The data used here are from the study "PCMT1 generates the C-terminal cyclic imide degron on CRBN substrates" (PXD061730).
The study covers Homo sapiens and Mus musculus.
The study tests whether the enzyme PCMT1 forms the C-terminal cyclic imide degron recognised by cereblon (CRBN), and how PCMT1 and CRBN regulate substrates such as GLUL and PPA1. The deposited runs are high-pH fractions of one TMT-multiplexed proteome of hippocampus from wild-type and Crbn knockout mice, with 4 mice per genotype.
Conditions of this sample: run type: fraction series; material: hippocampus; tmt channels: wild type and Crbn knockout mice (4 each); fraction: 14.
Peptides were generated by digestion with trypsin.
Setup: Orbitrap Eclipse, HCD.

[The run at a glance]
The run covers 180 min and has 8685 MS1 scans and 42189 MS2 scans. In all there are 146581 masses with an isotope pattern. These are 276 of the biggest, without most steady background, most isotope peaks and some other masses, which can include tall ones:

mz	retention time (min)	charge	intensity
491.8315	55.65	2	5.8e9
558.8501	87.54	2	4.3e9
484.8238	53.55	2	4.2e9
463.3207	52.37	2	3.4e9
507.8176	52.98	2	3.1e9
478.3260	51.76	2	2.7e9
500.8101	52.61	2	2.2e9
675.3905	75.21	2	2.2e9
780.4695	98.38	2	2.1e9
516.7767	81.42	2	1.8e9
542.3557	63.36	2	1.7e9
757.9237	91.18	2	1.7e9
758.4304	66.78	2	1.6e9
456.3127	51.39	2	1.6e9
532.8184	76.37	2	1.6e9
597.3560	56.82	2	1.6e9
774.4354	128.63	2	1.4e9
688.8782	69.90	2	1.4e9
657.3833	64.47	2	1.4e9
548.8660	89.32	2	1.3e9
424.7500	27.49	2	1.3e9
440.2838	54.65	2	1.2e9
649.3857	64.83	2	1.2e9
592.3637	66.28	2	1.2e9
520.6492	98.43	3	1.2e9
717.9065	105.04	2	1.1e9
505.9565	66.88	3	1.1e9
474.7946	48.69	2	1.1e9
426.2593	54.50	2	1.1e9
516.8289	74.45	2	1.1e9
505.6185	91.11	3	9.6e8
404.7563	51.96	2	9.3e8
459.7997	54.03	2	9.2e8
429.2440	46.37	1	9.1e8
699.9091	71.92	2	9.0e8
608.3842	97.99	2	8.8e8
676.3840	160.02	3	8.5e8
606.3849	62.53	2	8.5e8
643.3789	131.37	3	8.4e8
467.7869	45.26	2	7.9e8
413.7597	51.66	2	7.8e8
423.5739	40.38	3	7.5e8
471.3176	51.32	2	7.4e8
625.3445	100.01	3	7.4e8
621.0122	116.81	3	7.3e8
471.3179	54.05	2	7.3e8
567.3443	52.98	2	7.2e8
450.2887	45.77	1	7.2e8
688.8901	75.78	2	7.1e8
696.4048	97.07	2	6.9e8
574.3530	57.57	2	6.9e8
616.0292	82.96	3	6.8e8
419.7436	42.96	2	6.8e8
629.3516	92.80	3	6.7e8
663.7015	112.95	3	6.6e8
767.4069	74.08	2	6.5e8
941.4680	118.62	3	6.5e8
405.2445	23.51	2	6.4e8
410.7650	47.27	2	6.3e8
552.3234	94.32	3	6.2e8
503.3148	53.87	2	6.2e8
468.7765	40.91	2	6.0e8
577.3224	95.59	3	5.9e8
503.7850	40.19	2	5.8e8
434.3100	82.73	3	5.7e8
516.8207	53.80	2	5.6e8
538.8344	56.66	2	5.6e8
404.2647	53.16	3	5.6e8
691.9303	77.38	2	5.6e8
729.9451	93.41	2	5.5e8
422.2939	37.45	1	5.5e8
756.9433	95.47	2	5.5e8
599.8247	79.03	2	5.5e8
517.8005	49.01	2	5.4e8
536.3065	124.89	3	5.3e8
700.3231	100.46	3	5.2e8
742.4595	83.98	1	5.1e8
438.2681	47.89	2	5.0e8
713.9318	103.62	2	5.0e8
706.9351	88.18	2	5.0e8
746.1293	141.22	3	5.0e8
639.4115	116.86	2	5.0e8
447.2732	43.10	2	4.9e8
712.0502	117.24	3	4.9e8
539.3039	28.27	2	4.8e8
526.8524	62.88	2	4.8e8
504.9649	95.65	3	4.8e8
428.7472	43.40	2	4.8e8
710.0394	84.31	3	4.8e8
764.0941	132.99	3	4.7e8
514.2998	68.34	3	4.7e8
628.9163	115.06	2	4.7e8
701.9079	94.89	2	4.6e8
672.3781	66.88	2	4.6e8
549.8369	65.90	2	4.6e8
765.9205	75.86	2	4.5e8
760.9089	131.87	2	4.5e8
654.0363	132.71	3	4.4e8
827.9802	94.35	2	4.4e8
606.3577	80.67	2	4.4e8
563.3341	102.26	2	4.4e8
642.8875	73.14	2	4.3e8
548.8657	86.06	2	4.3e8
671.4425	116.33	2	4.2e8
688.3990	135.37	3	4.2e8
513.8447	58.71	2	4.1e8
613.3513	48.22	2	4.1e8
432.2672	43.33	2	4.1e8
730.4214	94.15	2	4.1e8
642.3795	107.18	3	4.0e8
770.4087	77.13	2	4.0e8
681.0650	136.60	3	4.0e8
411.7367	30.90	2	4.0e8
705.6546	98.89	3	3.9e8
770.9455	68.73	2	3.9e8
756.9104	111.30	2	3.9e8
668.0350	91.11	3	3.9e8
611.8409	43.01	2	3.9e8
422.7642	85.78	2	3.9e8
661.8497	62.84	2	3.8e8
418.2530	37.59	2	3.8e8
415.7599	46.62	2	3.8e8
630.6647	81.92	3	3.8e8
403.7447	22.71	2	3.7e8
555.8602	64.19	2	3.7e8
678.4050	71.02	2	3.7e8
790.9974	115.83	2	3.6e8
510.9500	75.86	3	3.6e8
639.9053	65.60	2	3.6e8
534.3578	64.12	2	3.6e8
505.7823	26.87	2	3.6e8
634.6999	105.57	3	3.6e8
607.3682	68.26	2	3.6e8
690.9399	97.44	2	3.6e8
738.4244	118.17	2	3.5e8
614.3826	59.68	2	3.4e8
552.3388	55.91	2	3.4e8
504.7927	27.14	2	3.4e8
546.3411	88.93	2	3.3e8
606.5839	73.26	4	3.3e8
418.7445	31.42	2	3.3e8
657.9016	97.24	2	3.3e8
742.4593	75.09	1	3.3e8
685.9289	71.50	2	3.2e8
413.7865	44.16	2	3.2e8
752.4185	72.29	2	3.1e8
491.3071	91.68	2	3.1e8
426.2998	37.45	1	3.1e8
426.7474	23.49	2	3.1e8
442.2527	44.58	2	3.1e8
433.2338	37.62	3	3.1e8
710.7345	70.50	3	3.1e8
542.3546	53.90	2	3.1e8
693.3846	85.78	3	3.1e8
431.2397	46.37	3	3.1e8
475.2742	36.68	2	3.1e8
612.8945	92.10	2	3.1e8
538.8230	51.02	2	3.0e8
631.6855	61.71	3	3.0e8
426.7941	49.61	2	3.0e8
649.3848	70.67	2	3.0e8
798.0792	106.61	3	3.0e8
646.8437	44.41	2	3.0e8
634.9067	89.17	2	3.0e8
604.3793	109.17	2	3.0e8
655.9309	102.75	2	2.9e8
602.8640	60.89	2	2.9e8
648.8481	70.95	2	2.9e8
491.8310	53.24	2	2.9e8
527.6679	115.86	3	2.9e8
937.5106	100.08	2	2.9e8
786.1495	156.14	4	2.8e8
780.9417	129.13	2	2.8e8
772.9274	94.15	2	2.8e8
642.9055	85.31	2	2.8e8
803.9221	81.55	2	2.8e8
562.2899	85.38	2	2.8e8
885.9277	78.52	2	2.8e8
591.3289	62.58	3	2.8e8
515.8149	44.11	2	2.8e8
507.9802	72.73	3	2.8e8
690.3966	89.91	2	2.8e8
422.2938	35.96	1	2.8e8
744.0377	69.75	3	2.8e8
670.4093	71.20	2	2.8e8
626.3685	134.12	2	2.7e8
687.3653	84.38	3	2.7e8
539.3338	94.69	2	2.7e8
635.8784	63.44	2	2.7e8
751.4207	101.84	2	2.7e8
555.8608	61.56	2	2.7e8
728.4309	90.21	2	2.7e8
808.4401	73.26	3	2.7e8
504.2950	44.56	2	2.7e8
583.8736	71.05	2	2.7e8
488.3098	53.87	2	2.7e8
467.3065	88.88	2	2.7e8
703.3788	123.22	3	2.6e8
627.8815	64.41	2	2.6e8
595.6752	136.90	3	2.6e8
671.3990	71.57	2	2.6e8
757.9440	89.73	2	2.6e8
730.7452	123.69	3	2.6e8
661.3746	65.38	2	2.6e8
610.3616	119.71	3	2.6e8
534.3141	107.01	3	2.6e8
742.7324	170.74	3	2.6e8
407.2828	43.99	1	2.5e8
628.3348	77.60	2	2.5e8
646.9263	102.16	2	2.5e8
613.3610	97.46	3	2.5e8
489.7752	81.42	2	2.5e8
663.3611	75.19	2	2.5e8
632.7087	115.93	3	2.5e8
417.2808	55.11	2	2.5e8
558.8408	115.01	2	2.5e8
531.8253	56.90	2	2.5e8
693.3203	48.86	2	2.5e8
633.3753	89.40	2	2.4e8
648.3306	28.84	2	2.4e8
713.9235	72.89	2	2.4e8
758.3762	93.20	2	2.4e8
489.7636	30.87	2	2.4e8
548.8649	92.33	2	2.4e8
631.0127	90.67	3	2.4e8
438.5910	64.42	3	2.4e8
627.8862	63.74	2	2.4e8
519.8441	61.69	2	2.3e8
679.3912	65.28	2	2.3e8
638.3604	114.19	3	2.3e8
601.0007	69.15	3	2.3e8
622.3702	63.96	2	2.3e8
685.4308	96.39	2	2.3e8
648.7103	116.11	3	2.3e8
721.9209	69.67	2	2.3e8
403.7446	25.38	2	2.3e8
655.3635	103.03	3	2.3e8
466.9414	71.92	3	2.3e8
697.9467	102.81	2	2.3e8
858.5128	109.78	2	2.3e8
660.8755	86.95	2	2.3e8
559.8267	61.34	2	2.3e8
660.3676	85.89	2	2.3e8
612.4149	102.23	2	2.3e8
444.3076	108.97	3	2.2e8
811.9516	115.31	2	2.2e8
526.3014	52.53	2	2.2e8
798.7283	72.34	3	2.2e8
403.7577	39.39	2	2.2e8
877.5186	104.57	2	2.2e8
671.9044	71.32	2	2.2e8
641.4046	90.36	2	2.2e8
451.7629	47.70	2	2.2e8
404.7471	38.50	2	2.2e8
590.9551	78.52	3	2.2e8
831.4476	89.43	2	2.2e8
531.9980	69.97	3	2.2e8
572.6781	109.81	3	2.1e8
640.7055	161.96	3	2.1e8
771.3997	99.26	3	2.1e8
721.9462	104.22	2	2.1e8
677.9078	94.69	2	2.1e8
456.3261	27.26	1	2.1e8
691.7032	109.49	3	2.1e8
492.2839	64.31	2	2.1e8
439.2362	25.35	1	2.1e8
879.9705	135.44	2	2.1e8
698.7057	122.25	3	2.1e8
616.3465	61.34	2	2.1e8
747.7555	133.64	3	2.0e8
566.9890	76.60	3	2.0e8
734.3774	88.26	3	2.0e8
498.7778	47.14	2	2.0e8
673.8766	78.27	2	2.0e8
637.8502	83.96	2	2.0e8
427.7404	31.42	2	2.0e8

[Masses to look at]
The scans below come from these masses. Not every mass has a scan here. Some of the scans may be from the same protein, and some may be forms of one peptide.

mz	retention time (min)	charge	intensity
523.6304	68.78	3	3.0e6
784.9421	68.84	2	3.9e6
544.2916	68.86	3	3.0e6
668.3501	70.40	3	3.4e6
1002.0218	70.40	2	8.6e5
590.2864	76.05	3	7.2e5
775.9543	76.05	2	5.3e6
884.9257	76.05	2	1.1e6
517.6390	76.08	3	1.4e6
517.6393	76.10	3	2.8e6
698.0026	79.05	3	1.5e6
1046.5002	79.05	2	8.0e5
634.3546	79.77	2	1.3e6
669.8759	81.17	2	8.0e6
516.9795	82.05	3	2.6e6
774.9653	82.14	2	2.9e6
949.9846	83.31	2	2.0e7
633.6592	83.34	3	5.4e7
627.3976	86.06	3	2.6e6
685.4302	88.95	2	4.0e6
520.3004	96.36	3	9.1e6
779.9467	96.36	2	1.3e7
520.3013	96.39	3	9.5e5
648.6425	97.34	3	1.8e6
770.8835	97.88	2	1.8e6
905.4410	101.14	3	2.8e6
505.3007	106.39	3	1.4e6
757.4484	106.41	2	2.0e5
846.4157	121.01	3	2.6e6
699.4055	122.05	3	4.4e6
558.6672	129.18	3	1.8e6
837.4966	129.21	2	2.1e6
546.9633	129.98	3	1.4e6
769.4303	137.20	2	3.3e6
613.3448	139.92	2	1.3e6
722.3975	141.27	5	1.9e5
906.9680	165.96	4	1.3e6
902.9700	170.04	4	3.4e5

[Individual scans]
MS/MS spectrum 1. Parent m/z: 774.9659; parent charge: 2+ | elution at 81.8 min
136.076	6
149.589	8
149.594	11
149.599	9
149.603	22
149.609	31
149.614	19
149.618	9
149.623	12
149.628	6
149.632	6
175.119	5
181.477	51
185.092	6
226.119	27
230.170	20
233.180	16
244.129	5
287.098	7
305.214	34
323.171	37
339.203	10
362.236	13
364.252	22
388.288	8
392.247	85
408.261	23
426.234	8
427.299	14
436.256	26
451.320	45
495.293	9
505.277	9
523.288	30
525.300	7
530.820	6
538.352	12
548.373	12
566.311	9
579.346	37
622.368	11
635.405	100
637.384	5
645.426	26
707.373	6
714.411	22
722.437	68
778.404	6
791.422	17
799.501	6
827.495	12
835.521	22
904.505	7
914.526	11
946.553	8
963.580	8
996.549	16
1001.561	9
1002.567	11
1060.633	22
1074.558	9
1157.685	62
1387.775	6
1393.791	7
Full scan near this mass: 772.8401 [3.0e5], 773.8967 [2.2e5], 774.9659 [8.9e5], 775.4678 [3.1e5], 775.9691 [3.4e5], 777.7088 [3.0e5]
What each peak is:
451.320 → y(1) +K(tmtpro)
538.352 → y(2) +S
635.405 → y(3) +P
722.437 → y(4) +S
835.521 → y(5) +I
963.580 → y(6) +Q
1060.633 → y(7) +P
530.820 → y(7)++
1157.685 → y(8) +P
579.346 → y(8)++
392.247 → b(1) +(tmtpro)-S
714.411 → b(4) +PPQ
827.495 → b(5) +I
914.526 → b(6) +S
946.553 → y(6)-NH3
364.252 → a(1)
799.501 → a(5)
185.092 → internal-SP
226.119 → internal-PQ
323.171 → internal-PPQ
339.203 → internal-PQI
426.234 → internal-PQIS
436.256 → internal-PPQI
523.288 → internal-PPQIS
305.214 → intact tag
Candidate peptides: {"(tmtpro)-SPPQISPSK(tmtpro)": "high"}

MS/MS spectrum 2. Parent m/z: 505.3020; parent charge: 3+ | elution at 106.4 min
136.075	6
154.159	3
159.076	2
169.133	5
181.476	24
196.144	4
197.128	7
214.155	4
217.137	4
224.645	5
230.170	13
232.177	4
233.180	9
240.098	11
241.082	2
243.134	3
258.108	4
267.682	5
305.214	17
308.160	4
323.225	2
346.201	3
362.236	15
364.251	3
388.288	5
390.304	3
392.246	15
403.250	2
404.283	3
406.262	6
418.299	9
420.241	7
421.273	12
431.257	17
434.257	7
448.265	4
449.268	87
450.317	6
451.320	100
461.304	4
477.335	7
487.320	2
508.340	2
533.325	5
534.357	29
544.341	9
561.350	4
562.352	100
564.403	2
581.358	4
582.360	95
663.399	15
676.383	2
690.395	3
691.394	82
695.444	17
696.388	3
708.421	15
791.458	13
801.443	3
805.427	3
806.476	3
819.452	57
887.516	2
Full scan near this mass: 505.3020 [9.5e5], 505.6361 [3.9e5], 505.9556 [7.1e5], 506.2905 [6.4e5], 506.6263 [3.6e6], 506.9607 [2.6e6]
What each peak is:
451.320 → y(1) +K(tmtpro)
582.360 → y(2) +M
695.444 → y(3) +I
362.236 → b(1) +(tmtpro)-G
449.268 → b(2) +S
562.352 → b(3) +L
691.394 → b(4) +E
819.452 → b(5) +Q
806.476 → y(4)-NH3
431.257 → b(2)-H2O
544.341 → b(3)-H2O
801.443 → b(5)-H2O
421.273 → a(2)
534.357 → a(3)
663.399 → a(4)
791.458 → a(5)
240.098 → internal-EQ-H2O
243.134 → internal-LE
258.108 → internal-EQ
305.214 → intact tag
Candidate peptides: {"(tmtpro)-GSLEQIMK(tmtpro)": "high"}

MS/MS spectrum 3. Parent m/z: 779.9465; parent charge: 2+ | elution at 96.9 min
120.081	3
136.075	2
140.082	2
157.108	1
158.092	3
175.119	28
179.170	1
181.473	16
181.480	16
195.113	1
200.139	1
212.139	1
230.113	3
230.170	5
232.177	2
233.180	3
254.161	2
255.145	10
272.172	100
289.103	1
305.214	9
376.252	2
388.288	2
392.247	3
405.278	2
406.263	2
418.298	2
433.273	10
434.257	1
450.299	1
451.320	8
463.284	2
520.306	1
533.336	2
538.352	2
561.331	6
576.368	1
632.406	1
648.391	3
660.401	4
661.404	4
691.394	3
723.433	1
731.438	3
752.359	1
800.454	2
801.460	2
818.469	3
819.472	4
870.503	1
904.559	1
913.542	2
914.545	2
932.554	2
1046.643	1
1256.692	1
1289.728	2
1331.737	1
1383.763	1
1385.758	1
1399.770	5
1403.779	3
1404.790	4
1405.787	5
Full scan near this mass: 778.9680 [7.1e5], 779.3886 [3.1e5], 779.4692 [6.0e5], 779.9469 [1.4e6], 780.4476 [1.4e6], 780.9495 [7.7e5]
What each peak is:
175.119 → y(1) +R
272.172 → y(2) +P
433.273 → b(1) +(tmtpro)-Q
561.331 → b(2) +Q
660.401 → b(3) +V
731.438 → b(4) +A
818.469 → b(5) +S
157.108 → y(1)-H2O
158.092 → y(1)-NH3
254.161 → y(2)-H2O
255.145 → y(2)-NH3
800.454 → b(5)-H2O
913.542 → b(6)-H2O
405.278 → a(1)
533.336 → a(2)
632.406 → a(3)
305.214 → intact tag
Candidate peptides: {"(tmtpro)-QQVASLIGADPR": "fairly high"}

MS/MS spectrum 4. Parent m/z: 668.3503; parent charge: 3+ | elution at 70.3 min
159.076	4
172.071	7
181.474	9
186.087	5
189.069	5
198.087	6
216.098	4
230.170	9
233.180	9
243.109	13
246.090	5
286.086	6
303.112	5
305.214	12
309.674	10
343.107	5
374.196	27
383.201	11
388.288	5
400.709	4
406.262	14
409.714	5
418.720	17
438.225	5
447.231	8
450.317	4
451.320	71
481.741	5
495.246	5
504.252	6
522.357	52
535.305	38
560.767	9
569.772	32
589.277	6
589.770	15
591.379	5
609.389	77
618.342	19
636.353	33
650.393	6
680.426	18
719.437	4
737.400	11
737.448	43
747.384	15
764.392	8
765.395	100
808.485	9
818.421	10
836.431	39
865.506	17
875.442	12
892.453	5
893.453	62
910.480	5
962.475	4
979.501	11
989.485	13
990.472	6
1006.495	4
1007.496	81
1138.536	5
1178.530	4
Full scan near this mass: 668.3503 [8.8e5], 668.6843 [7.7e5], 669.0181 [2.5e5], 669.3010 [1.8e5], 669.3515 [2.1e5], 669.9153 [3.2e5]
What each peak is:
451.320 → y(1) +K(tmtpro)
522.357 → y(2) +A
609.389 → y(3) +S
680.426 → y(4) +A
737.448 → y(5) +G
808.485 → y(6) +A
865.506 → y(7) +G
406.262 → b(1) +(tmtpro)-T
535.305 → b(2) +E
636.353 → b(3) +T
765.395 → b(4) +E
836.431 → b(5) +A
893.453 → b(6) +G
1007.496 → b(7) +N
1138.536 → b(8) +M
591.379 → y(3)-H2O
719.437 → y(5)-H2O
618.342 → b(3)-H2O
747.384 → b(4)-H2O
818.421 → b(5)-H2O
875.442 → b(6)-H2O
989.485 → b(7)-H2O
990.472 → b(7)-NH3
1178.530 → b(9)-NH3
737.400 → a(4)
979.501 → a(7)
159.076 → internal-AS
172.071 → internal-GN
186.087 → internal-GAG
189.069 → internal-MG
198.087 → internal-GAS-H2O
216.098 → internal-GAS
243.109 → internal-AGN
246.090 → internal-NM
303.112 → internal-GNM
305.214 → intact tag
Candidate peptides: {"(tmtpro)-TETEAGNMGAGASAK(tmtpro)": "high"}

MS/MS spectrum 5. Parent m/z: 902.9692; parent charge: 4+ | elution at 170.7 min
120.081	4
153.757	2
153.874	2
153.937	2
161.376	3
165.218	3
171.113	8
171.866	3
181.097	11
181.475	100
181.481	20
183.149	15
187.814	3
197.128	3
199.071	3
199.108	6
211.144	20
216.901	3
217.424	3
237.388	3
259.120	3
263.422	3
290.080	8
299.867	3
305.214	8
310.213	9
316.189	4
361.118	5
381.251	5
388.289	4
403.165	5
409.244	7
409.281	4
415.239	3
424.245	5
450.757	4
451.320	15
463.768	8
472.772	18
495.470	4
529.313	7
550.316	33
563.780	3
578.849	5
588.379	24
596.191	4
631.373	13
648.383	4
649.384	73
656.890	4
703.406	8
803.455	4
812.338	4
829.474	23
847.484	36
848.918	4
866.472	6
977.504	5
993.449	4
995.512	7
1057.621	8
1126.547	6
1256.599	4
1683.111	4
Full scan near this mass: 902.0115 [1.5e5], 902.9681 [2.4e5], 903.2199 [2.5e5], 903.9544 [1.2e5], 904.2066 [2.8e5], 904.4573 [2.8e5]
What each peak is:
451.320 → y(1) +K(tmtpro)
588.379 → y(2) +H
703.406 → y(3) +D
866.472 → y(4) +Y
995.512 → y(5) +E
1126.547 → y(6) +M
563.780 → y(6)++
550.316 → b(3) +(tmtpro)-SGT
649.384 → b(4) +V
847.484 → b(6) +PT
1057.621 → b(8) +PL
977.504 → y(5)-H2O
631.373 → b(4)-H2O
829.474 → b(6)-H2O
171.113 → internal-GL
181.097 → internal-PT-H2O
183.149 → internal-PL-CO
197.128 → internal-VP
199.108 → internal-PT
211.144 → internal-PL
290.080 → internal-C(cam)E
310.213 → internal-PLV
361.118 → internal-AC(cam)E
403.165 → internal-C(cam)EL
409.244 → internal-PTPL
409.281 → internal-PLVV
305.214 → intact tag
Candidate peptides: {"(tmtpro)-SGTVPTPLVVGLGAAC(cam)ELAQQEMEYDHK(tmtpro)": "fairly high"}

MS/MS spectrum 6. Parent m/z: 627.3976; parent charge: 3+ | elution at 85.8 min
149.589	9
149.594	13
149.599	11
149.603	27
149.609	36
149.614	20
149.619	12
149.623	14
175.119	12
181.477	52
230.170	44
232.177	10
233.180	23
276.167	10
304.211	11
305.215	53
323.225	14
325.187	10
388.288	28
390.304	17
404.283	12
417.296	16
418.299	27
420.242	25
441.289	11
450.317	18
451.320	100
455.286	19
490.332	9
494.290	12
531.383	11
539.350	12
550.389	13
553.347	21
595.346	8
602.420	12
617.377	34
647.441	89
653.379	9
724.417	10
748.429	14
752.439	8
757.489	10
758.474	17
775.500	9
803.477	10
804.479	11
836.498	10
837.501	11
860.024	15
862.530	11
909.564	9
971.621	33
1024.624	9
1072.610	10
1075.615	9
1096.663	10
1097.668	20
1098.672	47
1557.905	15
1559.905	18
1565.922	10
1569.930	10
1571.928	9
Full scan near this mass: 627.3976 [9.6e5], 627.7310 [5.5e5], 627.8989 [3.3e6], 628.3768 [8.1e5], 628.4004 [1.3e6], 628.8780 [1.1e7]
What each peak is:
451.320 → y(1) +K(tmtpro)
550.389 → y(2) +V
647.441 → y(3) +P
775.500 → y(4) +Q
971.621 → y(6) +PV
420.242 → b(1) +(tmtpro)-D
909.564 → b(3) +GK(tmtpro)
455.286 → b(3)++
553.347 → b(5)++ +PV
617.377 → b(6)++ +Q
757.489 → y(4)-H2O
758.474 → y(4)-NH3
325.187 → internal-PVQ
305.215 → intact tag
Candidate peptides: {"(tmtpro)-DGK(tmtpro)PVQPVK(tmtpro)": "high"}

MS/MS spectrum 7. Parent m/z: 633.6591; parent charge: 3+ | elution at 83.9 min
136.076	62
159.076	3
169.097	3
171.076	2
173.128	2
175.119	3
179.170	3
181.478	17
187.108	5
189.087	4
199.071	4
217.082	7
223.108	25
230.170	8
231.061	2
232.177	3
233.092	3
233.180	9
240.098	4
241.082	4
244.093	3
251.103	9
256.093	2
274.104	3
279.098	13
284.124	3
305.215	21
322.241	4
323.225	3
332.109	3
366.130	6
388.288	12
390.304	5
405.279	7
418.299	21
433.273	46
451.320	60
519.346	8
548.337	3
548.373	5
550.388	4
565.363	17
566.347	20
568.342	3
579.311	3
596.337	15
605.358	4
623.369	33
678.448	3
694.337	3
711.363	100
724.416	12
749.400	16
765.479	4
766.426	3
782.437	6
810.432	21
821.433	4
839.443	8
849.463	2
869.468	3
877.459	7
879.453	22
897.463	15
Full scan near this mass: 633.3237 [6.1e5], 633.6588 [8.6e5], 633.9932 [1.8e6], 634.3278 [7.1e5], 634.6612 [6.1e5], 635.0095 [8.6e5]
What each peak is:
451.320 → y(1) +K(tmtpro)
566.347 → y(2) +D
623.369 → y(3) +G
724.416 → y(4) +T
839.443 → y(5) +D
433.273 → b(1) +(tmtpro)-Q
596.337 → b(2) +Y
711.363 → b(3) +D
810.432 → b(4) +V
897.463 → b(5) +S
548.337 → y(2)-H2O
605.358 → y(3)-H2O
821.433 → y(5)-H2O
579.311 → b(2)-NH3
694.337 → b(3)-NH3
879.453 → b(5)-H2O
405.279 → a(1)
568.342 → a(2)
782.437 → a(4)
869.468 → a(5)
159.076 → internal-TG
169.097 → internal-VS-H2O
187.108 → internal-VS
189.087 → internal-DT-CO
199.071 → internal-DT-H2O
217.082 → internal-DT
223.108 → internal-SY-CO
233.092 → internal-SY-H2O
251.103 → internal-SY
256.093 → internal-DTG-H2O
274.104 → internal-DTG
279.098 → internal-YD
366.130 → internal-SYD
136.076 → imm Y
305.215 → intact tag
Candidate peptides: {"(tmtpro)-QYDVSYDTGDK(tmtpro)": "high"}

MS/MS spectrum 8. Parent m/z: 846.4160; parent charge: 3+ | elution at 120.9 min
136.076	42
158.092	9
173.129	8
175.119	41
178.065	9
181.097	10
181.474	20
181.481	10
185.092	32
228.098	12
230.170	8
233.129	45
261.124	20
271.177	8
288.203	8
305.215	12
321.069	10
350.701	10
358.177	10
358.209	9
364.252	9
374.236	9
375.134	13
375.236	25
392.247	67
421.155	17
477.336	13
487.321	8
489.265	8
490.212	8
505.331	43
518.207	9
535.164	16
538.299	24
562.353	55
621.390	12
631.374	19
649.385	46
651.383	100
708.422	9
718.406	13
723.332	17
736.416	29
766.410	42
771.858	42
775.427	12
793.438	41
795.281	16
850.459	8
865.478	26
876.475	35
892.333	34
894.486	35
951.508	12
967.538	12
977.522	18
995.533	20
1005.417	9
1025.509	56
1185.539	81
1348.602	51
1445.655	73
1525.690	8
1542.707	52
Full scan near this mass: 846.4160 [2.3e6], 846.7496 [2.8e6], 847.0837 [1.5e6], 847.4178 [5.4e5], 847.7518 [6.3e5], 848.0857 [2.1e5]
What each peak is:
175.119 → y(1) +R
288.203 → y(2) +L
375.236 → y(3) +S
538.299 → y(4) +Y
651.383 → y(5) +L
766.410 → y(6) +D
865.478 → y(7) +V
1025.509 → y(8) +C(cam)
1185.539 → y(9) +C(cam)
1348.602 → y(10) +Y
1445.655 → y(11) +P
723.332 → y(11)++
1542.707 → y(12) +P
771.858 → y(12)++
392.247 → b(1) +(tmtpro)-S
505.331 → b(2) +I
562.353 → b(3) +G
649.385 → b(4) +S
736.416 → b(5) +S
793.438 → b(6) +G
894.486 → b(7) +T
995.533 → b(8) +T
158.092 → y(1)-NH3
271.177 → y(2)-NH3
358.209 → y(3)-NH3
1525.690 → y(12)-NH3
487.321 → b(2)-H2O
631.374 → b(4)-H2O
718.406 → b(5)-H2O
775.427 → b(6)-H2O
876.475 → b(7)-H2O
977.522 → b(8)-H2O
364.252 → a(1)
477.336 → a(2)
621.390 → a(4)
708.422 → a(5)
967.538 → a(8)
233.129 → internal-PY-CO
261.124 → internal-PY
321.069 → internal-C(cam)C(cam)
358.177 → internal-PPY
375.134 → internal-C(cam)VD
421.155 → internal-PYC(cam)
518.207 → internal-PPYC(cam)
535.164 → internal-C(cam)C(cam)VD
795.281 → internal-PYC(cam)C(cam)VD
136.076 → imm Y
305.215 → intact tag
Candidate peptides: {"(tmtpro)-SIGSSGTTPPYC(cam)C(cam)VDLYSLR": "high"}

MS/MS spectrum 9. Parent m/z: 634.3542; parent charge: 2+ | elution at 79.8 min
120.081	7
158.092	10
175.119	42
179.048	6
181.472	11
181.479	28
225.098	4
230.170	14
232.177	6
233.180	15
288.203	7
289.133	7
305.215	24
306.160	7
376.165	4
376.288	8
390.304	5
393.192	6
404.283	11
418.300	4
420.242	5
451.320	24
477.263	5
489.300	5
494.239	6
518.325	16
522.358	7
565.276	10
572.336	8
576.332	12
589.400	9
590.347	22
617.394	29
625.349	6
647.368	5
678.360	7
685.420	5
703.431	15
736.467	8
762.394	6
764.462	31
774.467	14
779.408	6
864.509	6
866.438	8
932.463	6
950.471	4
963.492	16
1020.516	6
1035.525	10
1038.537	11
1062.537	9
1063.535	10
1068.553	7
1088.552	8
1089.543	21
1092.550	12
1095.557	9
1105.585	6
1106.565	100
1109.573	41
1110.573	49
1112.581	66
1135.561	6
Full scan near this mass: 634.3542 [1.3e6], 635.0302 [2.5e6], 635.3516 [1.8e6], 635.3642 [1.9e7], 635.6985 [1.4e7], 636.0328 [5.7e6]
What each peak is:
175.119 → y(1) +R
306.160 → y(2) +M
393.192 → y(3) +S
494.239 → y(4) +T
565.276 → y(5) +A
678.360 → y(6) +I
779.408 → y(7) +T
866.438 → y(8) +S
489.300 → b(2) +(tmtpro)-PS
590.347 → b(3) +T
703.431 → b(4) +I
774.467 → b(5) +A
158.092 → y(1)-NH3
289.133 → y(2)-NH3
376.165 → y(3)-NH3
572.336 → b(3)-H2O
685.420 → b(4)-H2O
625.349 → prec-H2O++
305.215 → intact tag
Candidate peptides: {"(tmtpro)-PSTIATSMR": "high"}

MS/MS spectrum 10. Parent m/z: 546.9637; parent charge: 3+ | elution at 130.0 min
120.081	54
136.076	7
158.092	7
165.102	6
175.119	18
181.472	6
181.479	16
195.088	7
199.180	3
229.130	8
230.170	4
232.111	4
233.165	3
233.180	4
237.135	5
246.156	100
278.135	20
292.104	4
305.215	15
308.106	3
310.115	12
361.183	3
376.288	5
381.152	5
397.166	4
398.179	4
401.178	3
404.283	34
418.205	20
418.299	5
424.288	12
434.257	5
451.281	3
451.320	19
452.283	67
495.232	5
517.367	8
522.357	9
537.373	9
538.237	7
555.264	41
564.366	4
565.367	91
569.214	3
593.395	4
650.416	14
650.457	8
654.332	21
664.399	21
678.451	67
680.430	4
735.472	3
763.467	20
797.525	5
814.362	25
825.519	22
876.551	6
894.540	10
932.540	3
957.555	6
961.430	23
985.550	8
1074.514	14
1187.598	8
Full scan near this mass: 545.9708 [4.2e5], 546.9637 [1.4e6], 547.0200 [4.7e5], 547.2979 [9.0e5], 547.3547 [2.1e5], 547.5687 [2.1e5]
What each peak is:
175.119 → y(1) +R
246.156 → y(2) +A
361.183 → y(3) +D
418.205 → y(4) +G
555.264 → y(5) +H
278.135 → y(5)++
654.332 → y(6) +V
814.362 → y(7) +C(cam)
961.430 → y(8) +F
1074.514 → y(9) +L
1187.598 → y(10) +L
452.283 → b(1) +(tmtpro)-F
565.367 → b(2) +L
678.451 → b(3) +L
825.519 → b(4) +F
985.550 → b(5) +C(cam)
158.092 → y(1)-NH3
229.130 → y(2)-NH3
401.178 → y(4)-NH3
538.237 → y(5)-NH3
424.288 → a(1)
537.373 → a(2)
650.457 → a(3)
797.525 → a(4)
957.555 → a(5)
195.088 → internal-HG
237.135 → internal-VH
308.106 → internal-FC(cam)
310.115 → internal-HGD
381.152 → internal-HGDA
397.166 → internal-C(cam)VH
120.081 → imm F
305.215 → intact tag
Candidate peptides: {"(tmtpro)-FLLFC(cam)VHGDAR": "high"}

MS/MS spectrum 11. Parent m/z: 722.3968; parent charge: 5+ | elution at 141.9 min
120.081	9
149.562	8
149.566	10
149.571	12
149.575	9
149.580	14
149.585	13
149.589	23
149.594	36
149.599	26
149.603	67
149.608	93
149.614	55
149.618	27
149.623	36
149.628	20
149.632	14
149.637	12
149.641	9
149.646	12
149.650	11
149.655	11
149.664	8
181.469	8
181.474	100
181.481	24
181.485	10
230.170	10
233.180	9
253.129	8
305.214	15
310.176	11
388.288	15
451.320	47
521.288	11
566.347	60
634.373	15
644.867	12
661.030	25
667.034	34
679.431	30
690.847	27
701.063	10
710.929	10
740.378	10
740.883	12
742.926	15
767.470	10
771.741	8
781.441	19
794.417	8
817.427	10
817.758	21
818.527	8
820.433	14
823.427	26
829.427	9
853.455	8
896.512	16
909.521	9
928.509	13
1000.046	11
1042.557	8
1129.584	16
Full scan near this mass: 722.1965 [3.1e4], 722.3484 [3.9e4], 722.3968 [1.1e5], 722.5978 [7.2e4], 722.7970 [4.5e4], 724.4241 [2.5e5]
What each peak is:
451.320 → y(1) +K(tmtpro)
566.347 → y(2) +D
679.431 → y(3) +L
909.521 → y(5) +TE
521.288 → b(2) +(tmtpro)-ES
634.373 → b(3) +I
781.441 → b(4) +F
928.509 → b(5) +F
1042.557 → b(6) +N
1129.584 → b(7) +S
690.847 → b(9)++ +HN
740.378 → b(10)++ +V
1000.046 → b(12)++ +SK(tmtpro)
667.034 → b(12)+++
829.427 → b(17)+++
120.081 → imm F
305.214 → intact tag
740.883 → b(10)++ iso1
Candidate peptides: {"(tmtpro)-ESIFFNSHNVSK(tmtpro)PESSSVLTELDK(tmtpro) picked at isotope +1": "high"}

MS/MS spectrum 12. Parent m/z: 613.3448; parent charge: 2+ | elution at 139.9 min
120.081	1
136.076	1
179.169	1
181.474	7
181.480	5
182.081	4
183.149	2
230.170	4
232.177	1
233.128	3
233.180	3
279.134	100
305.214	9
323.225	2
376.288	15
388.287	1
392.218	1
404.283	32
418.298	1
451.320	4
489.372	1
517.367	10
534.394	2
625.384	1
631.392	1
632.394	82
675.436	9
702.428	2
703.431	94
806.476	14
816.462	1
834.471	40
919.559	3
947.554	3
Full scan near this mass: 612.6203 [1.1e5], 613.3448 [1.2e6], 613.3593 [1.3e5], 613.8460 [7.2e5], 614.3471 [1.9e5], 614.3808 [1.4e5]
What each peak is:
182.081 → y(1) +Y
279.134 → y(2) +P
392.218 → y(3) +L
404.283 → b(1) +(tmtpro)-V
517.367 → b(2) +L
632.394 → b(3) +D
703.431 → b(4) +A
834.471 → b(5) +M
947.554 → b(6) +L
816.462 → b(5)-H2O
376.288 → a(1)
489.372 → a(2)
675.436 → a(4)
806.476 → a(5)
919.559 → a(6)
136.076 → imm Y
305.214 → intact tag
Candidate peptides: {"(tmtpro)-VLDAMLPY": "high"}

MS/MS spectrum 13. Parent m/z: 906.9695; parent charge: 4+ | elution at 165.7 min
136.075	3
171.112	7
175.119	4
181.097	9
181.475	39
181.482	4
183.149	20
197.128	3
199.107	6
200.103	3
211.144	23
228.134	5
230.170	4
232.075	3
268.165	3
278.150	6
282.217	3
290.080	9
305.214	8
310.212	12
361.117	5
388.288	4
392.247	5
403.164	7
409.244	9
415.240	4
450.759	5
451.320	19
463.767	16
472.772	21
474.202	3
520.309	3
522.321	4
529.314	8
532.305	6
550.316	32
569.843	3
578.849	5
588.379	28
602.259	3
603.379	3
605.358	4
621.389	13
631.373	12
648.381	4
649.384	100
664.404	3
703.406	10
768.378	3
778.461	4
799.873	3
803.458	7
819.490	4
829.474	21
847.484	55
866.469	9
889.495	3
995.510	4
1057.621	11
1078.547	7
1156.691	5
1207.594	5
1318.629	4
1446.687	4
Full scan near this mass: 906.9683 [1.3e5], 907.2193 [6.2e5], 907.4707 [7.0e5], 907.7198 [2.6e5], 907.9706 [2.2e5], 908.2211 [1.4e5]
Against scan 5, the neutral mass is about 16.00 Da heavier. Recurring here: that scan's b(4), b(6), b(8), y(1), y(2), y(3), y(4) and y(5).
What each peak is:
451.320 → y(1) +K(tmtpro)
588.379 → y(2) +H
703.406 → y(3) +D
866.469 → y(4) +Y
995.510 → y(5) +E
799.873 → y(10)++
1078.547 → y(27)+++
392.247 → b(1) +(tmtpro)-S
550.316 → b(3) +GT
649.384 → b(4) +V
847.484 → b(6) +PT
1057.621 → b(8) +PL
1156.691 → b(9) +V
1207.594 → y(7)-CH4SO
532.305 → b(3)-H2O
631.373 → b(4)-H2O
829.474 → b(6)-H2O
522.321 → a(3)
621.389 → a(4)
819.490 → a(6)
171.112 → internal-GL
181.097 → internal-PT-H2O
183.149 → internal-PL-CO
197.128 → internal-VP
199.107 → internal-PT
200.103 → internal-AQ
211.144 → internal-PL
228.134 → internal-GLG
232.075 → internal-AC(cam)
290.080 → internal-C(cam)E
310.212 → internal-PLV
361.117 → internal-AC(cam)E
403.164 → internal-C(cam)EL
409.244 → internal-PTPL
474.202 → internal-AC(cam)EL
136.075 → imm Y
305.214 → intact tag
Candidate peptides: {"(tmtpro)-SGTVPTPLVVGLGAAC(cam)ELAQQEM(ox)EYDHK(tmtpro)": "fairly high"}

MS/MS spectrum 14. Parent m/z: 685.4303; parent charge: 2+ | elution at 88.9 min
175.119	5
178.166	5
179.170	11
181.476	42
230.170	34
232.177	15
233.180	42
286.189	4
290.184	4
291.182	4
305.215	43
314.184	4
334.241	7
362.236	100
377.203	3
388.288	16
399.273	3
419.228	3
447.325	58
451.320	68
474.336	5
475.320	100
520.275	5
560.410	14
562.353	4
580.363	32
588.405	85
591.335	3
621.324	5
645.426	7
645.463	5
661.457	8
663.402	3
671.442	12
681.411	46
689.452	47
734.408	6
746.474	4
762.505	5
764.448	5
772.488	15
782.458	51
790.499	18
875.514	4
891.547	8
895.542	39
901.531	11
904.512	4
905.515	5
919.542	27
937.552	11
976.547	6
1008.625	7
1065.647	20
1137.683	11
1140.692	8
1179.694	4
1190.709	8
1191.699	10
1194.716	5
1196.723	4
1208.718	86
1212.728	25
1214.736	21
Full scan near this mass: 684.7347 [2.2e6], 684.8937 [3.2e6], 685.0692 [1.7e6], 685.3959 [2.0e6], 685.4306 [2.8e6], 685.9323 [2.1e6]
What each peak is:
451.320 → y(1) +K(tmtpro)
580.363 → y(2) +E
681.411 → y(3) +T
782.458 → y(4) +T
895.542 → y(5) +L
1008.625 → y(6) +I
362.236 → b(1) +(tmtpro)-G
475.320 → b(2) +I
588.405 → b(3) +L
689.452 → b(4) +T
790.499 → b(5) +T
919.542 → b(6) +E
562.353 → y(2)-H2O
663.402 → y(3)-H2O
764.448 → y(4)-H2O
671.442 → b(4)-H2O
772.488 → b(5)-H2O
901.531 → b(6)-H2O
334.241 → a(1)
447.325 → a(2)
560.410 → a(3)
661.457 → a(4)
762.505 → a(5)
891.547 → a(6)
305.215 → intact tag
Candidate peptides: {"(tmtpro)-GILTTEK(tmtpro)": "high"}

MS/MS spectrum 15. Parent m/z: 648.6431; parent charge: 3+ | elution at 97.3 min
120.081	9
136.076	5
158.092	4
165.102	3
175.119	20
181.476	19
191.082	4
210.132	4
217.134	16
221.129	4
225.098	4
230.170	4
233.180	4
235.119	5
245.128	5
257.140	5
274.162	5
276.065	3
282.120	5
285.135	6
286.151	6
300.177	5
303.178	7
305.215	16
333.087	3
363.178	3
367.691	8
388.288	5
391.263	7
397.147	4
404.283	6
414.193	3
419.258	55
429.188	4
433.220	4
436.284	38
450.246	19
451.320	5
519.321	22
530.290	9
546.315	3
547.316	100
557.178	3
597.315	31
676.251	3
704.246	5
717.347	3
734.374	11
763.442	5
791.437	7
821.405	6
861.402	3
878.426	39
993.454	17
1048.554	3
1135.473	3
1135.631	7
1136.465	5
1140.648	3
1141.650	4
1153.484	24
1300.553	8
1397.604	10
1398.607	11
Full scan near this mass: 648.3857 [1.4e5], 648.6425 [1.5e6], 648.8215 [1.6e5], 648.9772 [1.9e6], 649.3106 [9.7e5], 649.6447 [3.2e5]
What each peak is:
175.119 → y(1) +R
303.178 → y(2) +Q
450.246 → y(3) +F
597.315 → y(4) +F
734.374 → y(5) +H
367.691 → y(5)++
821.405 → y(6) +S
878.426 → y(7) +G
993.454 → y(8) +D
1153.484 → y(9) +C(cam)
1300.553 → y(10) +F
1397.604 → y(11) +P
419.258 → b(1) +(tmtpro)-N
547.316 → b(2) +Q
791.437 → b(4) +PF
158.092 → y(1)-NH3
286.151 → y(2)-NH3
433.220 → y(3)-NH3
717.347 → y(5)-NH3
861.402 → y(7)-NH3
1135.473 → y(9)-H2O
1136.465 → y(9)-NH3
530.290 → b(2)-NH3
391.263 → a(1)
519.321 → a(2)
763.442 → a(4)
217.134 → internal-PF-CO
225.098 → internal-SH
245.128 → internal-PF
257.140 → internal-HF-CO
276.065 → internal-C(cam)D
282.120 → internal-GSH
285.135 → internal-HF
333.087 → internal-C(cam)DG
397.147 → internal-DGSH
429.188 → internal-GSHF
120.081 → imm F
305.215 → intact tag
1398.607 → y(11) iso1
Candidate peptides: {"(tmtpro)-NQPFC(cam)DGSHFFQR": "high"}

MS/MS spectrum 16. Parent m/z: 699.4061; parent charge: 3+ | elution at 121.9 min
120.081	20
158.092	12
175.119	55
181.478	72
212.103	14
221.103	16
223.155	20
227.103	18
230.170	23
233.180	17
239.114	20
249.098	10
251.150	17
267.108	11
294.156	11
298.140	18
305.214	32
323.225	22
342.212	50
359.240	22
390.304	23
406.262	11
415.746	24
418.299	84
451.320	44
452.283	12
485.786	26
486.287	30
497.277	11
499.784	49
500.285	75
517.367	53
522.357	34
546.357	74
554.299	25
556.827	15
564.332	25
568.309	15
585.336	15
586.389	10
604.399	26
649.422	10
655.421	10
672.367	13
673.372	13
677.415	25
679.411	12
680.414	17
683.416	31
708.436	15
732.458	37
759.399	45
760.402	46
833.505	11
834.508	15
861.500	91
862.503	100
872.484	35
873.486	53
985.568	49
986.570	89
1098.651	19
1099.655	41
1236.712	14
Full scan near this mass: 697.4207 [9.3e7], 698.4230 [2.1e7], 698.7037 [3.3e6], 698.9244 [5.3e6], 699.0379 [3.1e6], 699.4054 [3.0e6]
What each peak is:
175.119 → y(1) +R
359.240 → y(3) +AL
585.336 → y(5) +PE
672.367 → y(6) +S
759.399 → y(7) +S
872.484 → y(8) +L
985.568 → y(9) +L
1098.651 → y(10) +L
418.299 → b(1) +(tmtpro)-L
517.367 → b(2) +V
604.399 → b(3) +S
732.458 → b(4) +Q
861.500 → b(5) +E
499.784 → b(6)++ +H
158.092 → y(1)-NH3
342.212 → y(3)-NH3
568.309 → y(5)-NH3
586.389 → b(3)-H2O
390.304 → a(1)
833.505 → a(5)
298.140 → internal-PEA
305.214 → intact tag
862.503 → b(5) iso1
Candidate peptides: {"(tmtpro)-LVSQEHLLLSSPEALR": "high"}

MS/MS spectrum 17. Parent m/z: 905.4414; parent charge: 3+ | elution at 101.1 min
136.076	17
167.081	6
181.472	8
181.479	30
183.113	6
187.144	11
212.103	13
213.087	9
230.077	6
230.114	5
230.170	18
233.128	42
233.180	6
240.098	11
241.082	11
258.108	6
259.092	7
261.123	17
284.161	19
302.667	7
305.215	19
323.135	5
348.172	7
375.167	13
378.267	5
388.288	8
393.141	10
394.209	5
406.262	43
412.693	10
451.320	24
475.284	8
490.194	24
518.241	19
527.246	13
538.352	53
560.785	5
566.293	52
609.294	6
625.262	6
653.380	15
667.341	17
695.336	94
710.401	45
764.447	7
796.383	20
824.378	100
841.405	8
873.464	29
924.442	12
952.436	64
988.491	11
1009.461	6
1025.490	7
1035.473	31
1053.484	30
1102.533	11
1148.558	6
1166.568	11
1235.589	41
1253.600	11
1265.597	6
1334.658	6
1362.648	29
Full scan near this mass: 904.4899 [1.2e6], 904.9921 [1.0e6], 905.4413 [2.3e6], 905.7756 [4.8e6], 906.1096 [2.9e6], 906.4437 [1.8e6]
What each peak is:
451.320 → y(1) +K(tmtpro)
538.352 → y(2) +S
653.380 → y(3) +D
710.401 → y(4) +G
873.464 → y(5) +Y
988.491 → y(6) +D
1102.533 → y(7) +N
1265.597 → y(8) +Y
1362.648 → y(9) +P
406.262 → b(1) +(tmtpro)-T
566.293 → b(2) +C(cam)
695.336 → b(3) +E
824.378 → b(4) +E
952.436 → b(5) +Q
1053.484 → b(6) +T
1166.568 → b(7) +L
1253.600 → b(8) +S
1035.473 → b(6)-H2O
1148.558 → b(7)-H2O
1235.589 → b(8)-H2O
1334.658 → b(9)-H2O
378.267 → a(1)
667.341 → a(3)
796.383 → a(4)
924.442 → a(5)
1025.490 → a(6)
212.103 → internal-QT-H2O
230.077 → internal-ND
230.114 → internal-QT
233.128 → internal-PY-CO
240.098 → internal-EQ-H2O
241.082 → internal-EE-H2O
258.108 → internal-EQ
259.092 → internal-EE
261.123 → internal-PY
284.161 → internal-SVP
375.167 → internal-PYN
393.141 → internal-YND
490.194 → internal-PYND
136.076 → imm Y
305.215 → intact tag
Candidate peptides: {"(tmtpro)-TC(cam)EEQTLSVPYNDYGDSK(tmtpro)": "high"}

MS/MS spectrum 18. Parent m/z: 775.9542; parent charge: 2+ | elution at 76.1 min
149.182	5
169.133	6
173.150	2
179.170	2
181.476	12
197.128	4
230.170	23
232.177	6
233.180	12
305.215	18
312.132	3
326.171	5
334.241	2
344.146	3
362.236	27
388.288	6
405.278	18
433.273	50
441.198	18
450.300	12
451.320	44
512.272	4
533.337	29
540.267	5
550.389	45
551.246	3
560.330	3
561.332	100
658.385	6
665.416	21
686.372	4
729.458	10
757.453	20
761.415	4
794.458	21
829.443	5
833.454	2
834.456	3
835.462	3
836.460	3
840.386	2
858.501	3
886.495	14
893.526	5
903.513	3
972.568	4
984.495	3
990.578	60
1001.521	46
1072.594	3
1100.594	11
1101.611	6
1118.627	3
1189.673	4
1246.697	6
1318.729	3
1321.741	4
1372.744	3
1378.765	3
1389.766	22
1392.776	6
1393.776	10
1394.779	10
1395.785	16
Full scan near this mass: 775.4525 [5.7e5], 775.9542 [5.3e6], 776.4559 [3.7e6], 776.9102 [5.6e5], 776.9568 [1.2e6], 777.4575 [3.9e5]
What each peak is:
451.320 → y(1) +K(tmtpro)
550.389 → y(2) +V
665.416 → y(3) +D
794.458 → y(4) +E
893.526 → y(5) +V
990.578 → y(6) +P
1189.673 → y(8) +AQ
362.236 → b(1) +(tmtpro)-G
433.273 → b(2) +A
561.332 → b(3) +Q
658.385 → b(4) +P
757.453 → b(5) +V
886.495 → b(6) +E
1001.521 → b(7) +D
1100.594 → b(8) +V
972.568 → y(6)-H2O
1101.611 → y(7)-NH3
984.495 → b(7)-NH3
334.241 → a(1)
405.278 → a(2)
533.337 → a(3)
729.458 → a(5)
858.501 → a(6)
1072.594 → a(8)
169.133 → internal-PV-CO
197.128 → internal-PV
326.171 → internal-PVE
344.146 → internal-VED
441.198 → internal-PVED
540.267 → internal-PVEDV
305.215 → intact tag
Candidate peptides: {"(tmtpro)-GAQPVEDVK(tmtpro)": "high"}

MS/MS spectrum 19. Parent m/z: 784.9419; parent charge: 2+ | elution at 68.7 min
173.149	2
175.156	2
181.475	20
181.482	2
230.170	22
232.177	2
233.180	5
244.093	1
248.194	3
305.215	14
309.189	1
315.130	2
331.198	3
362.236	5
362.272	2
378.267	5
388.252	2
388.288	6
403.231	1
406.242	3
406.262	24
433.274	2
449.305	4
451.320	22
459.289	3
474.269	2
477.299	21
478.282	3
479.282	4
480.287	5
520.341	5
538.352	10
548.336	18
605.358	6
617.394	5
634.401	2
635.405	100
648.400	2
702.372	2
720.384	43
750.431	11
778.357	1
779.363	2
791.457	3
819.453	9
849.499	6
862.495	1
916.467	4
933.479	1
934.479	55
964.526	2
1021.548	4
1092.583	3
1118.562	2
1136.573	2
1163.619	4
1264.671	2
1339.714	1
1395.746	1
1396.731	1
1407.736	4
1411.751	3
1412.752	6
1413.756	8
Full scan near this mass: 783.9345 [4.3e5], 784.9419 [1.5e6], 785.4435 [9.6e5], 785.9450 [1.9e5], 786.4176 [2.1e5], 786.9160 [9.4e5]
What each peak is:
451.320 → y(1) +K(tmtpro)
538.352 → y(2) +S
635.405 → y(3) +P
750.431 → y(4) +D
849.499 → y(5) +V
964.526 → y(6) +D
1021.548 → y(7) +G
1092.583 → y(8) +A
1163.619 → y(9) +A
406.262 → b(1) +(tmtpro)-T
477.299 → b(2) +A
548.336 → b(3) +A
605.358 → b(4) +G
720.384 → b(5) +D
819.453 → b(6) +V
934.479 → b(7) +D
1118.562 → b(9) +PS
617.394 → y(3)-H2O
459.289 → b(2)-H2O
702.372 → b(5)-H2O
916.467 → b(7)-H2O
378.267 → a(1)
449.305 → a(2)
520.341 → a(3)
791.457 → a(6)
244.093 → internal-AGD
315.130 → internal-AAGD
305.215 → intact tag
Candidate peptides: {"(tmtpro)-TAAGDVDPSK(tmtpro)": "high"}

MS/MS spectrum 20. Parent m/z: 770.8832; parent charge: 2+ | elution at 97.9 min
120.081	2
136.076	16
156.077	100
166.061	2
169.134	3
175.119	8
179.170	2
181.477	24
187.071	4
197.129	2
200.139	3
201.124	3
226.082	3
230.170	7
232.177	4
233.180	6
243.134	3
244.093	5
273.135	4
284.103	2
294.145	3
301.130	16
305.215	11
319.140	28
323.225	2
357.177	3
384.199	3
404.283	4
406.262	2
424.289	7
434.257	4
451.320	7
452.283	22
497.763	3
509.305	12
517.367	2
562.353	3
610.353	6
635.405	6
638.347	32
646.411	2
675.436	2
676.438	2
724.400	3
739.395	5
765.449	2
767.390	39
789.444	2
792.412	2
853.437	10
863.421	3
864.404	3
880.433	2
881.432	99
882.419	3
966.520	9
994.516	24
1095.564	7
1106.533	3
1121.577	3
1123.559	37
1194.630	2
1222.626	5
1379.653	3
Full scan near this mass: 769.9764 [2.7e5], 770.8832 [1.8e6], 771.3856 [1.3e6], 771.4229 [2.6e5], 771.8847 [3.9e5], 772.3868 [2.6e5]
What each peak is:
156.077 → y(1) +H
319.140 → y(2) +Y
452.283 → b(1) +(tmtpro)-F
509.305 → b(2) +G
638.347 → b(3) +E
767.390 → b(4) +E
881.432 → b(5) +N
994.516 → b(6) +I
1123.559 → b(7) +E
1222.626 → b(8) +V
301.130 → y(2)-H2O
863.421 → b(5)-H2O
864.404 → b(5)-NH3
1106.533 → b(7)-NH3
424.289 → a(1)
610.353 → a(3)
739.395 → a(4)
853.437 → a(5)
966.520 → a(6)
1095.564 → a(7)
1194.630 → a(8)
187.071 → internal-GE
226.082 → internal-EN-H2O
243.134 → internal-IE
244.093 → internal-EN
357.177 → internal-ENI
120.081 → imm F
136.076 → imm Y
305.215 → intact tag
Candidate peptides: {"(tmtpro)-FGEENIEVYH": "high"}

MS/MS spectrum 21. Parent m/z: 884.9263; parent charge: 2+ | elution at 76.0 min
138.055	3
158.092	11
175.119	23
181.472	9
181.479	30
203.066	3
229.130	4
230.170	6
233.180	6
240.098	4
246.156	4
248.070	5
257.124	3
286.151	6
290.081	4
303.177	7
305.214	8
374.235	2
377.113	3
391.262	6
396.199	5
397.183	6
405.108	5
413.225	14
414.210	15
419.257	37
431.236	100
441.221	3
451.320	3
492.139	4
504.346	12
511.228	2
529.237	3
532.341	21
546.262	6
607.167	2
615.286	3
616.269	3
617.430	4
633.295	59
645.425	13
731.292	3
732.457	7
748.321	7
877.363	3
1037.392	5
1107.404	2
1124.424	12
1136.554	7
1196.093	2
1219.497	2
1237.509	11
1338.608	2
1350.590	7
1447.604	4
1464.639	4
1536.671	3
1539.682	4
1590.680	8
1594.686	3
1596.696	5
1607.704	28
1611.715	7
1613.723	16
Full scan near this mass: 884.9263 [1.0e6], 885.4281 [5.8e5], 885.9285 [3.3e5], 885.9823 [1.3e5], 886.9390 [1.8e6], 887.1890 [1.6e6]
What each peak is:
175.119 → y(1) +R
246.156 → y(2) +A
303.177 → y(3) +G
431.236 → y(4) +Q
546.262 → y(5) +D
633.295 → y(6) +S
748.321 → y(7) +N(deam)
877.363 → y(8) +E
1037.392 → y(9) +C(cam)
1124.424 → y(10) +S
1237.509 → y(11) +L
1350.590 → y(12) +L
419.257 → b(1) +(tmtpro)-N
532.341 → b(2) +L
645.425 → b(3) +L
732.457 → b(4) +S
1136.554 → b(7) +C(cam)EN(deam)
1338.608 → b(9) +SD
158.092 → y(1)-NH3
229.130 → y(2)-NH3
286.151 → y(3)-NH3
413.225 → y(4)-H2O
414.210 → y(4)-NH3
529.237 → y(5)-NH3
615.286 → y(6)-H2O
616.269 → y(6)-NH3
731.292 → y(7)-NH3
1107.404 → y(10)-NH3
1219.497 → y(11)-H2O
391.262 → a(1)
504.346 → a(2)
617.430 → a(3)
203.066 → internal-N(deam)S
248.070 → internal-SC(cam)
257.124 → internal-QGA
290.081 → internal-C(cam)E
377.113 → internal-SC(cam)E
405.108 → internal-C(cam)EN(deam)
492.139 → internal-SC(cam)EN(deam)
305.214 → intact tag
Candidate peptides: {"(tmtpro)-NLLSC(cam)EN(deam)SDQGAR": "high"}

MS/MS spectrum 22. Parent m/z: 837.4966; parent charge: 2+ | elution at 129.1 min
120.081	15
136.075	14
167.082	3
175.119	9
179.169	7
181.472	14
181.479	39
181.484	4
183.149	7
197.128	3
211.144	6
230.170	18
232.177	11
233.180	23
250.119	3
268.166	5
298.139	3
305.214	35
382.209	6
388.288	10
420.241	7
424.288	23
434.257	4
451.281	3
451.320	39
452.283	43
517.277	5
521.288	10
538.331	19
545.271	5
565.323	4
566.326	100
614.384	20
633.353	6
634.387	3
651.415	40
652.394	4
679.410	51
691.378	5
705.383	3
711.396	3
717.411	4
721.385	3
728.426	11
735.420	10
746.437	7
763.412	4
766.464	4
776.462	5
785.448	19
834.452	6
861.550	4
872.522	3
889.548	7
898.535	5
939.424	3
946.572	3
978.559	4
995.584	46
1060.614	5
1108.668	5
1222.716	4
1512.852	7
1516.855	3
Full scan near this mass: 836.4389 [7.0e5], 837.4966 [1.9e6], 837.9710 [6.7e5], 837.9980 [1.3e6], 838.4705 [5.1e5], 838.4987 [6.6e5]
What each peak is:
451.320 → y(1) +K(tmtpro)
614.384 → y(2) +Y
728.426 → y(3) +N
785.448 → y(4) +G
898.535 → y(5) +L
995.584 → y(6) +P
1108.668 → y(7) +L
1222.716 → y(8) +N
452.283 → b(1) +(tmtpro)-F
566.326 → b(2) +N
679.410 → b(3) +L
776.462 → b(4) +P
889.548 → b(5) +L
946.572 → b(6) +G
1060.614 → b(7) +N
711.396 → y(3)-NH3
978.559 → y(6)-NH3
872.522 → b(5)-NH3
424.288 → a(1)
538.331 → a(2)
651.415 → a(3)
861.550 → a(5)
183.149 → internal-LP-CO
211.144 → internal-LP
268.166 → internal-PLG
382.209 → internal-PLGN
545.271 → internal-PLGNY
120.081 → imm F
136.075 → imm Y
305.214 → intact tag
Candidate peptides: {"(tmtpro)-FNLPLGNYK(tmtpro)": "high"}

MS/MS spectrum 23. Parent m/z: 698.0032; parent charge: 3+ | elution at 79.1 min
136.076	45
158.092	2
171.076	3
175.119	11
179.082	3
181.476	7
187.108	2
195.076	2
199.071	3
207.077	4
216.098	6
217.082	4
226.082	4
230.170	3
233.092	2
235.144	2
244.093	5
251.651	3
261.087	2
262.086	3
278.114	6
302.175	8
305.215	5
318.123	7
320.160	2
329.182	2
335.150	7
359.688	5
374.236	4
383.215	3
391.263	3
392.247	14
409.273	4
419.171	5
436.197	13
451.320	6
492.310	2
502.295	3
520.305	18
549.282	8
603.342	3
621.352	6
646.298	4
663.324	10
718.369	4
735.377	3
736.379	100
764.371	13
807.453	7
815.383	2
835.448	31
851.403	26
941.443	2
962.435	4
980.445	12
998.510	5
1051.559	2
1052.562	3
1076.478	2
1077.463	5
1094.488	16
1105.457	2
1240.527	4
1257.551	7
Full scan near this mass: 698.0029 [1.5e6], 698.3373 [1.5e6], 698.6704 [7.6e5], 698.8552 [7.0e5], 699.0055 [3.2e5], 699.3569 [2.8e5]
What each peak is:
175.119 → y(1) +R
335.150 → y(2) +C(cam)
436.197 → y(3) +T
549.282 → y(4) +L
663.324 → y(5) +N
764.371 → y(6) +T
851.403 → y(7) +S
980.445 → y(8) +E
1094.488 → y(9) +N
1257.551 → y(10) +Y
392.247 → b(1) +(tmtpro)-S
520.305 → b(2) +Q
621.352 → b(3) +T
736.379 → b(4) +D
835.448 → b(5) +V
998.510 → b(6) +Y
158.092 → y(1)-NH3
318.123 → y(2)-NH3
419.171 → y(3)-NH3
646.298 → y(5)-NH3
962.435 → y(8)-H2O
1076.478 → y(9)-H2O
1077.463 → y(9)-NH3
1240.527 → y(10)-NH3
502.295 → b(2)-H2O
603.342 → b(3)-H2O
718.369 → b(4)-H2O
492.310 → a(2)
807.453 → a(5)
199.071 → internal-TD-H2O
216.098 → internal-TN
217.082 → internal-TD
226.082 → internal-NE-H2O
244.093 → internal-NE
262.086 → internal-TC(cam)
278.114 → internal-YN
329.182 → internal-TNL
136.076 → imm Y
305.215 → intact tag
Candidate peptides: {"(tmtpro)-SQTDVYNESTNLTC(cam)R": "high"}

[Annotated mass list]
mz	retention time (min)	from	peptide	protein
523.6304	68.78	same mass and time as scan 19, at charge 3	(tmtpro)-TAAGDVDPSK(tmtpro)	Astn1
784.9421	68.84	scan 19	(tmtpro)-TAAGDVDPSK(tmtpro)	Astn1
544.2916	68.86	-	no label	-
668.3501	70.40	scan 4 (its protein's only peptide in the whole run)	(tmtpro)-TETEAGNMGAGASAK(tmtpro)	Itpk1 (rests on one peptide)
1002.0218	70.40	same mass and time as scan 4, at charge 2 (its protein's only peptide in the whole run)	(tmtpro)-TETEAGNMGAGASAK(tmtpro)	Itpk1 (rests on one peptide)
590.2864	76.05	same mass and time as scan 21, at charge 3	(tmtpro)-NLLSC(cam)EN(deam)SDQGAR	Gad1
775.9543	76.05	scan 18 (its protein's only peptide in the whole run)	(tmtpro)-GAQPVEDVK(tmtpro)	Rabepk (rests on one peptide)
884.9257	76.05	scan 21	(tmtpro)-NLLSC(cam)EN(deam)SDQGAR	Gad1
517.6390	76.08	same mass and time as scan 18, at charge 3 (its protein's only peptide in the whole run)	(tmtpro)-GAQPVEDVK(tmtpro)	Rabepk (rests on one peptide)
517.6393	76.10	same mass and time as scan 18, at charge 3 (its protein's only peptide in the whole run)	(tmtpro)-GAQPVEDVK(tmtpro)	Rabepk (rests on one peptide)
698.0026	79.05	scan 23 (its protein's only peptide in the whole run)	(tmtpro)-SQTDVYNESTNLTC(cam)R	Spast (rests on one peptide)
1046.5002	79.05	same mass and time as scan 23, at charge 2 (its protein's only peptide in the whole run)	(tmtpro)-SQTDVYNESTNLTC(cam)R	Spast (rests on one peptide)
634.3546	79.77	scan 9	(tmtpro)-PSTIATSMR	Eif6
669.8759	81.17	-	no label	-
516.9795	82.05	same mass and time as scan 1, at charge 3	(tmtpro)-SPPQISPSK(tmtpro)	Bcas3
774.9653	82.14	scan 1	(tmtpro)-SPPQISPSK(tmtpro)	Bcas3
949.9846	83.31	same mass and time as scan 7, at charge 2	(tmtpro)-QYDVSYDTGDK(tmtpro)	Gad1
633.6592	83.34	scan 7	(tmtpro)-QYDVSYDTGDK(tmtpro)	Gad1
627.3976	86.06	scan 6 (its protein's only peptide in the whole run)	(tmtpro)-DGK(tmtpro)PVQPVK(tmtpro)	Zmat2 (rests on one peptide)
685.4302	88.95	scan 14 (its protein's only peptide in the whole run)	(tmtpro)-GILTTEK(tmtpro)	Golph3l (rests on one peptide)
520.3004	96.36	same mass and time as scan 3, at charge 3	(tmtpro)-QQVASLIGADPR	Nfs1
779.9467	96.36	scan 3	(tmtpro)-QQVASLIGADPR	Nfs1
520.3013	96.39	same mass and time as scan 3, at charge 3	(tmtpro)-QQVASLIGADPR	Nfs1
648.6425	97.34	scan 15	(tmtpro)-NQPFC(cam)DGSHFFQR	Cisd3
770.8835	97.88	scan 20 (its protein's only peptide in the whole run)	(tmtpro)-FGEENIEVYH	Txnrd1 (rests on one peptide)
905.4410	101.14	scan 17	(tmtpro)-TC(cam)EEQTLSVPYNDYGDSK(tmtpro)	Astn1
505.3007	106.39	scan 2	(tmtpro)-GSLEQIMK(tmtpro)	Mark1
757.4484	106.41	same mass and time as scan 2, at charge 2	(tmtpro)-GSLEQIMK(tmtpro)	Mark1
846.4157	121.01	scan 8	(tmtpro)-SIGSSGTTPPYC(cam)C(cam)VDLYSLR	Bcas3
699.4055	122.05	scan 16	(tmtpro)-LVSQEHLLLSSPEALR	Shisa7
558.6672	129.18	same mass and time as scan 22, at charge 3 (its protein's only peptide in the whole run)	(tmtpro)-FNLPLGNYK(tmtpro)	Fgf1 (rests on one peptide)
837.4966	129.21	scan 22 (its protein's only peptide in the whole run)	(tmtpro)-FNLPLGNYK(tmtpro)	Fgf1 (rests on one peptide)
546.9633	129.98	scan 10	(tmtpro)-FLLFC(cam)VHGDAR	Mark1
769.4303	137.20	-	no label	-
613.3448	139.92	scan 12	(tmtpro)-VLDAMLPY	Nfs1
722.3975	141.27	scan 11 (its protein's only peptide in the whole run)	(tmtpro)-ESIFFNSHNVSK(tmtpro)PESSSVLTELDK(tmtpro) picked at isotope +1	Itpk1 (rests on one peptide)
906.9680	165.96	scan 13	(tmtpro)-SGTVPTPLVVGLGAAC(cam)ELAQQEM(ox)EYDHK(tmtpro)	Nfs1
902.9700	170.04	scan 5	(tmtpro)-SGTVPTPLVVGLGAAC(cam)ELAQQEMEYDHK(tmtpro)	Nfs1

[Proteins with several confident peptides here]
- Scans 1 and 8: 2 peptides of BCAS3 microtubule associated cell migration factor (Bcas3, Q8CCN5). These scans cover residues 154-173 and 565-573 of its 928 residues.
- Scans 2 and 10: 2 peptides of Serine/threonine-protein kinase MARK1 (Mark1, Q8VHJ5). These scans cover residues 300-307 and 738-748 of its 795 residues.
- Scans 3, 5, 12 and 13: 3 peptides of Cysteine desulfurase (Nfs1, Q9Z1J3). These scans cover residues 75-82, 110-121 and 295-322 of its 459 residues.
- Scans 4 and 11: 2 peptides of Inositol-tetrakisphosphate 1-kinase (Itpk1, Q8BYN3). These scans cover residues 226-249 and 374-388 of its 419 residues.
- Scans 7 and 21: 2 peptides of Glutamate decarboxylase 1 (Gad1, P48318). These scans cover residues 74-86 and 440-450 of its 593 residues.
- Scans 17 and 19: 2 peptides of Astrotactin-1 (Astn1, Q61137). These scans cover residues 22-31 and 1283-1300 of its 1302 residues.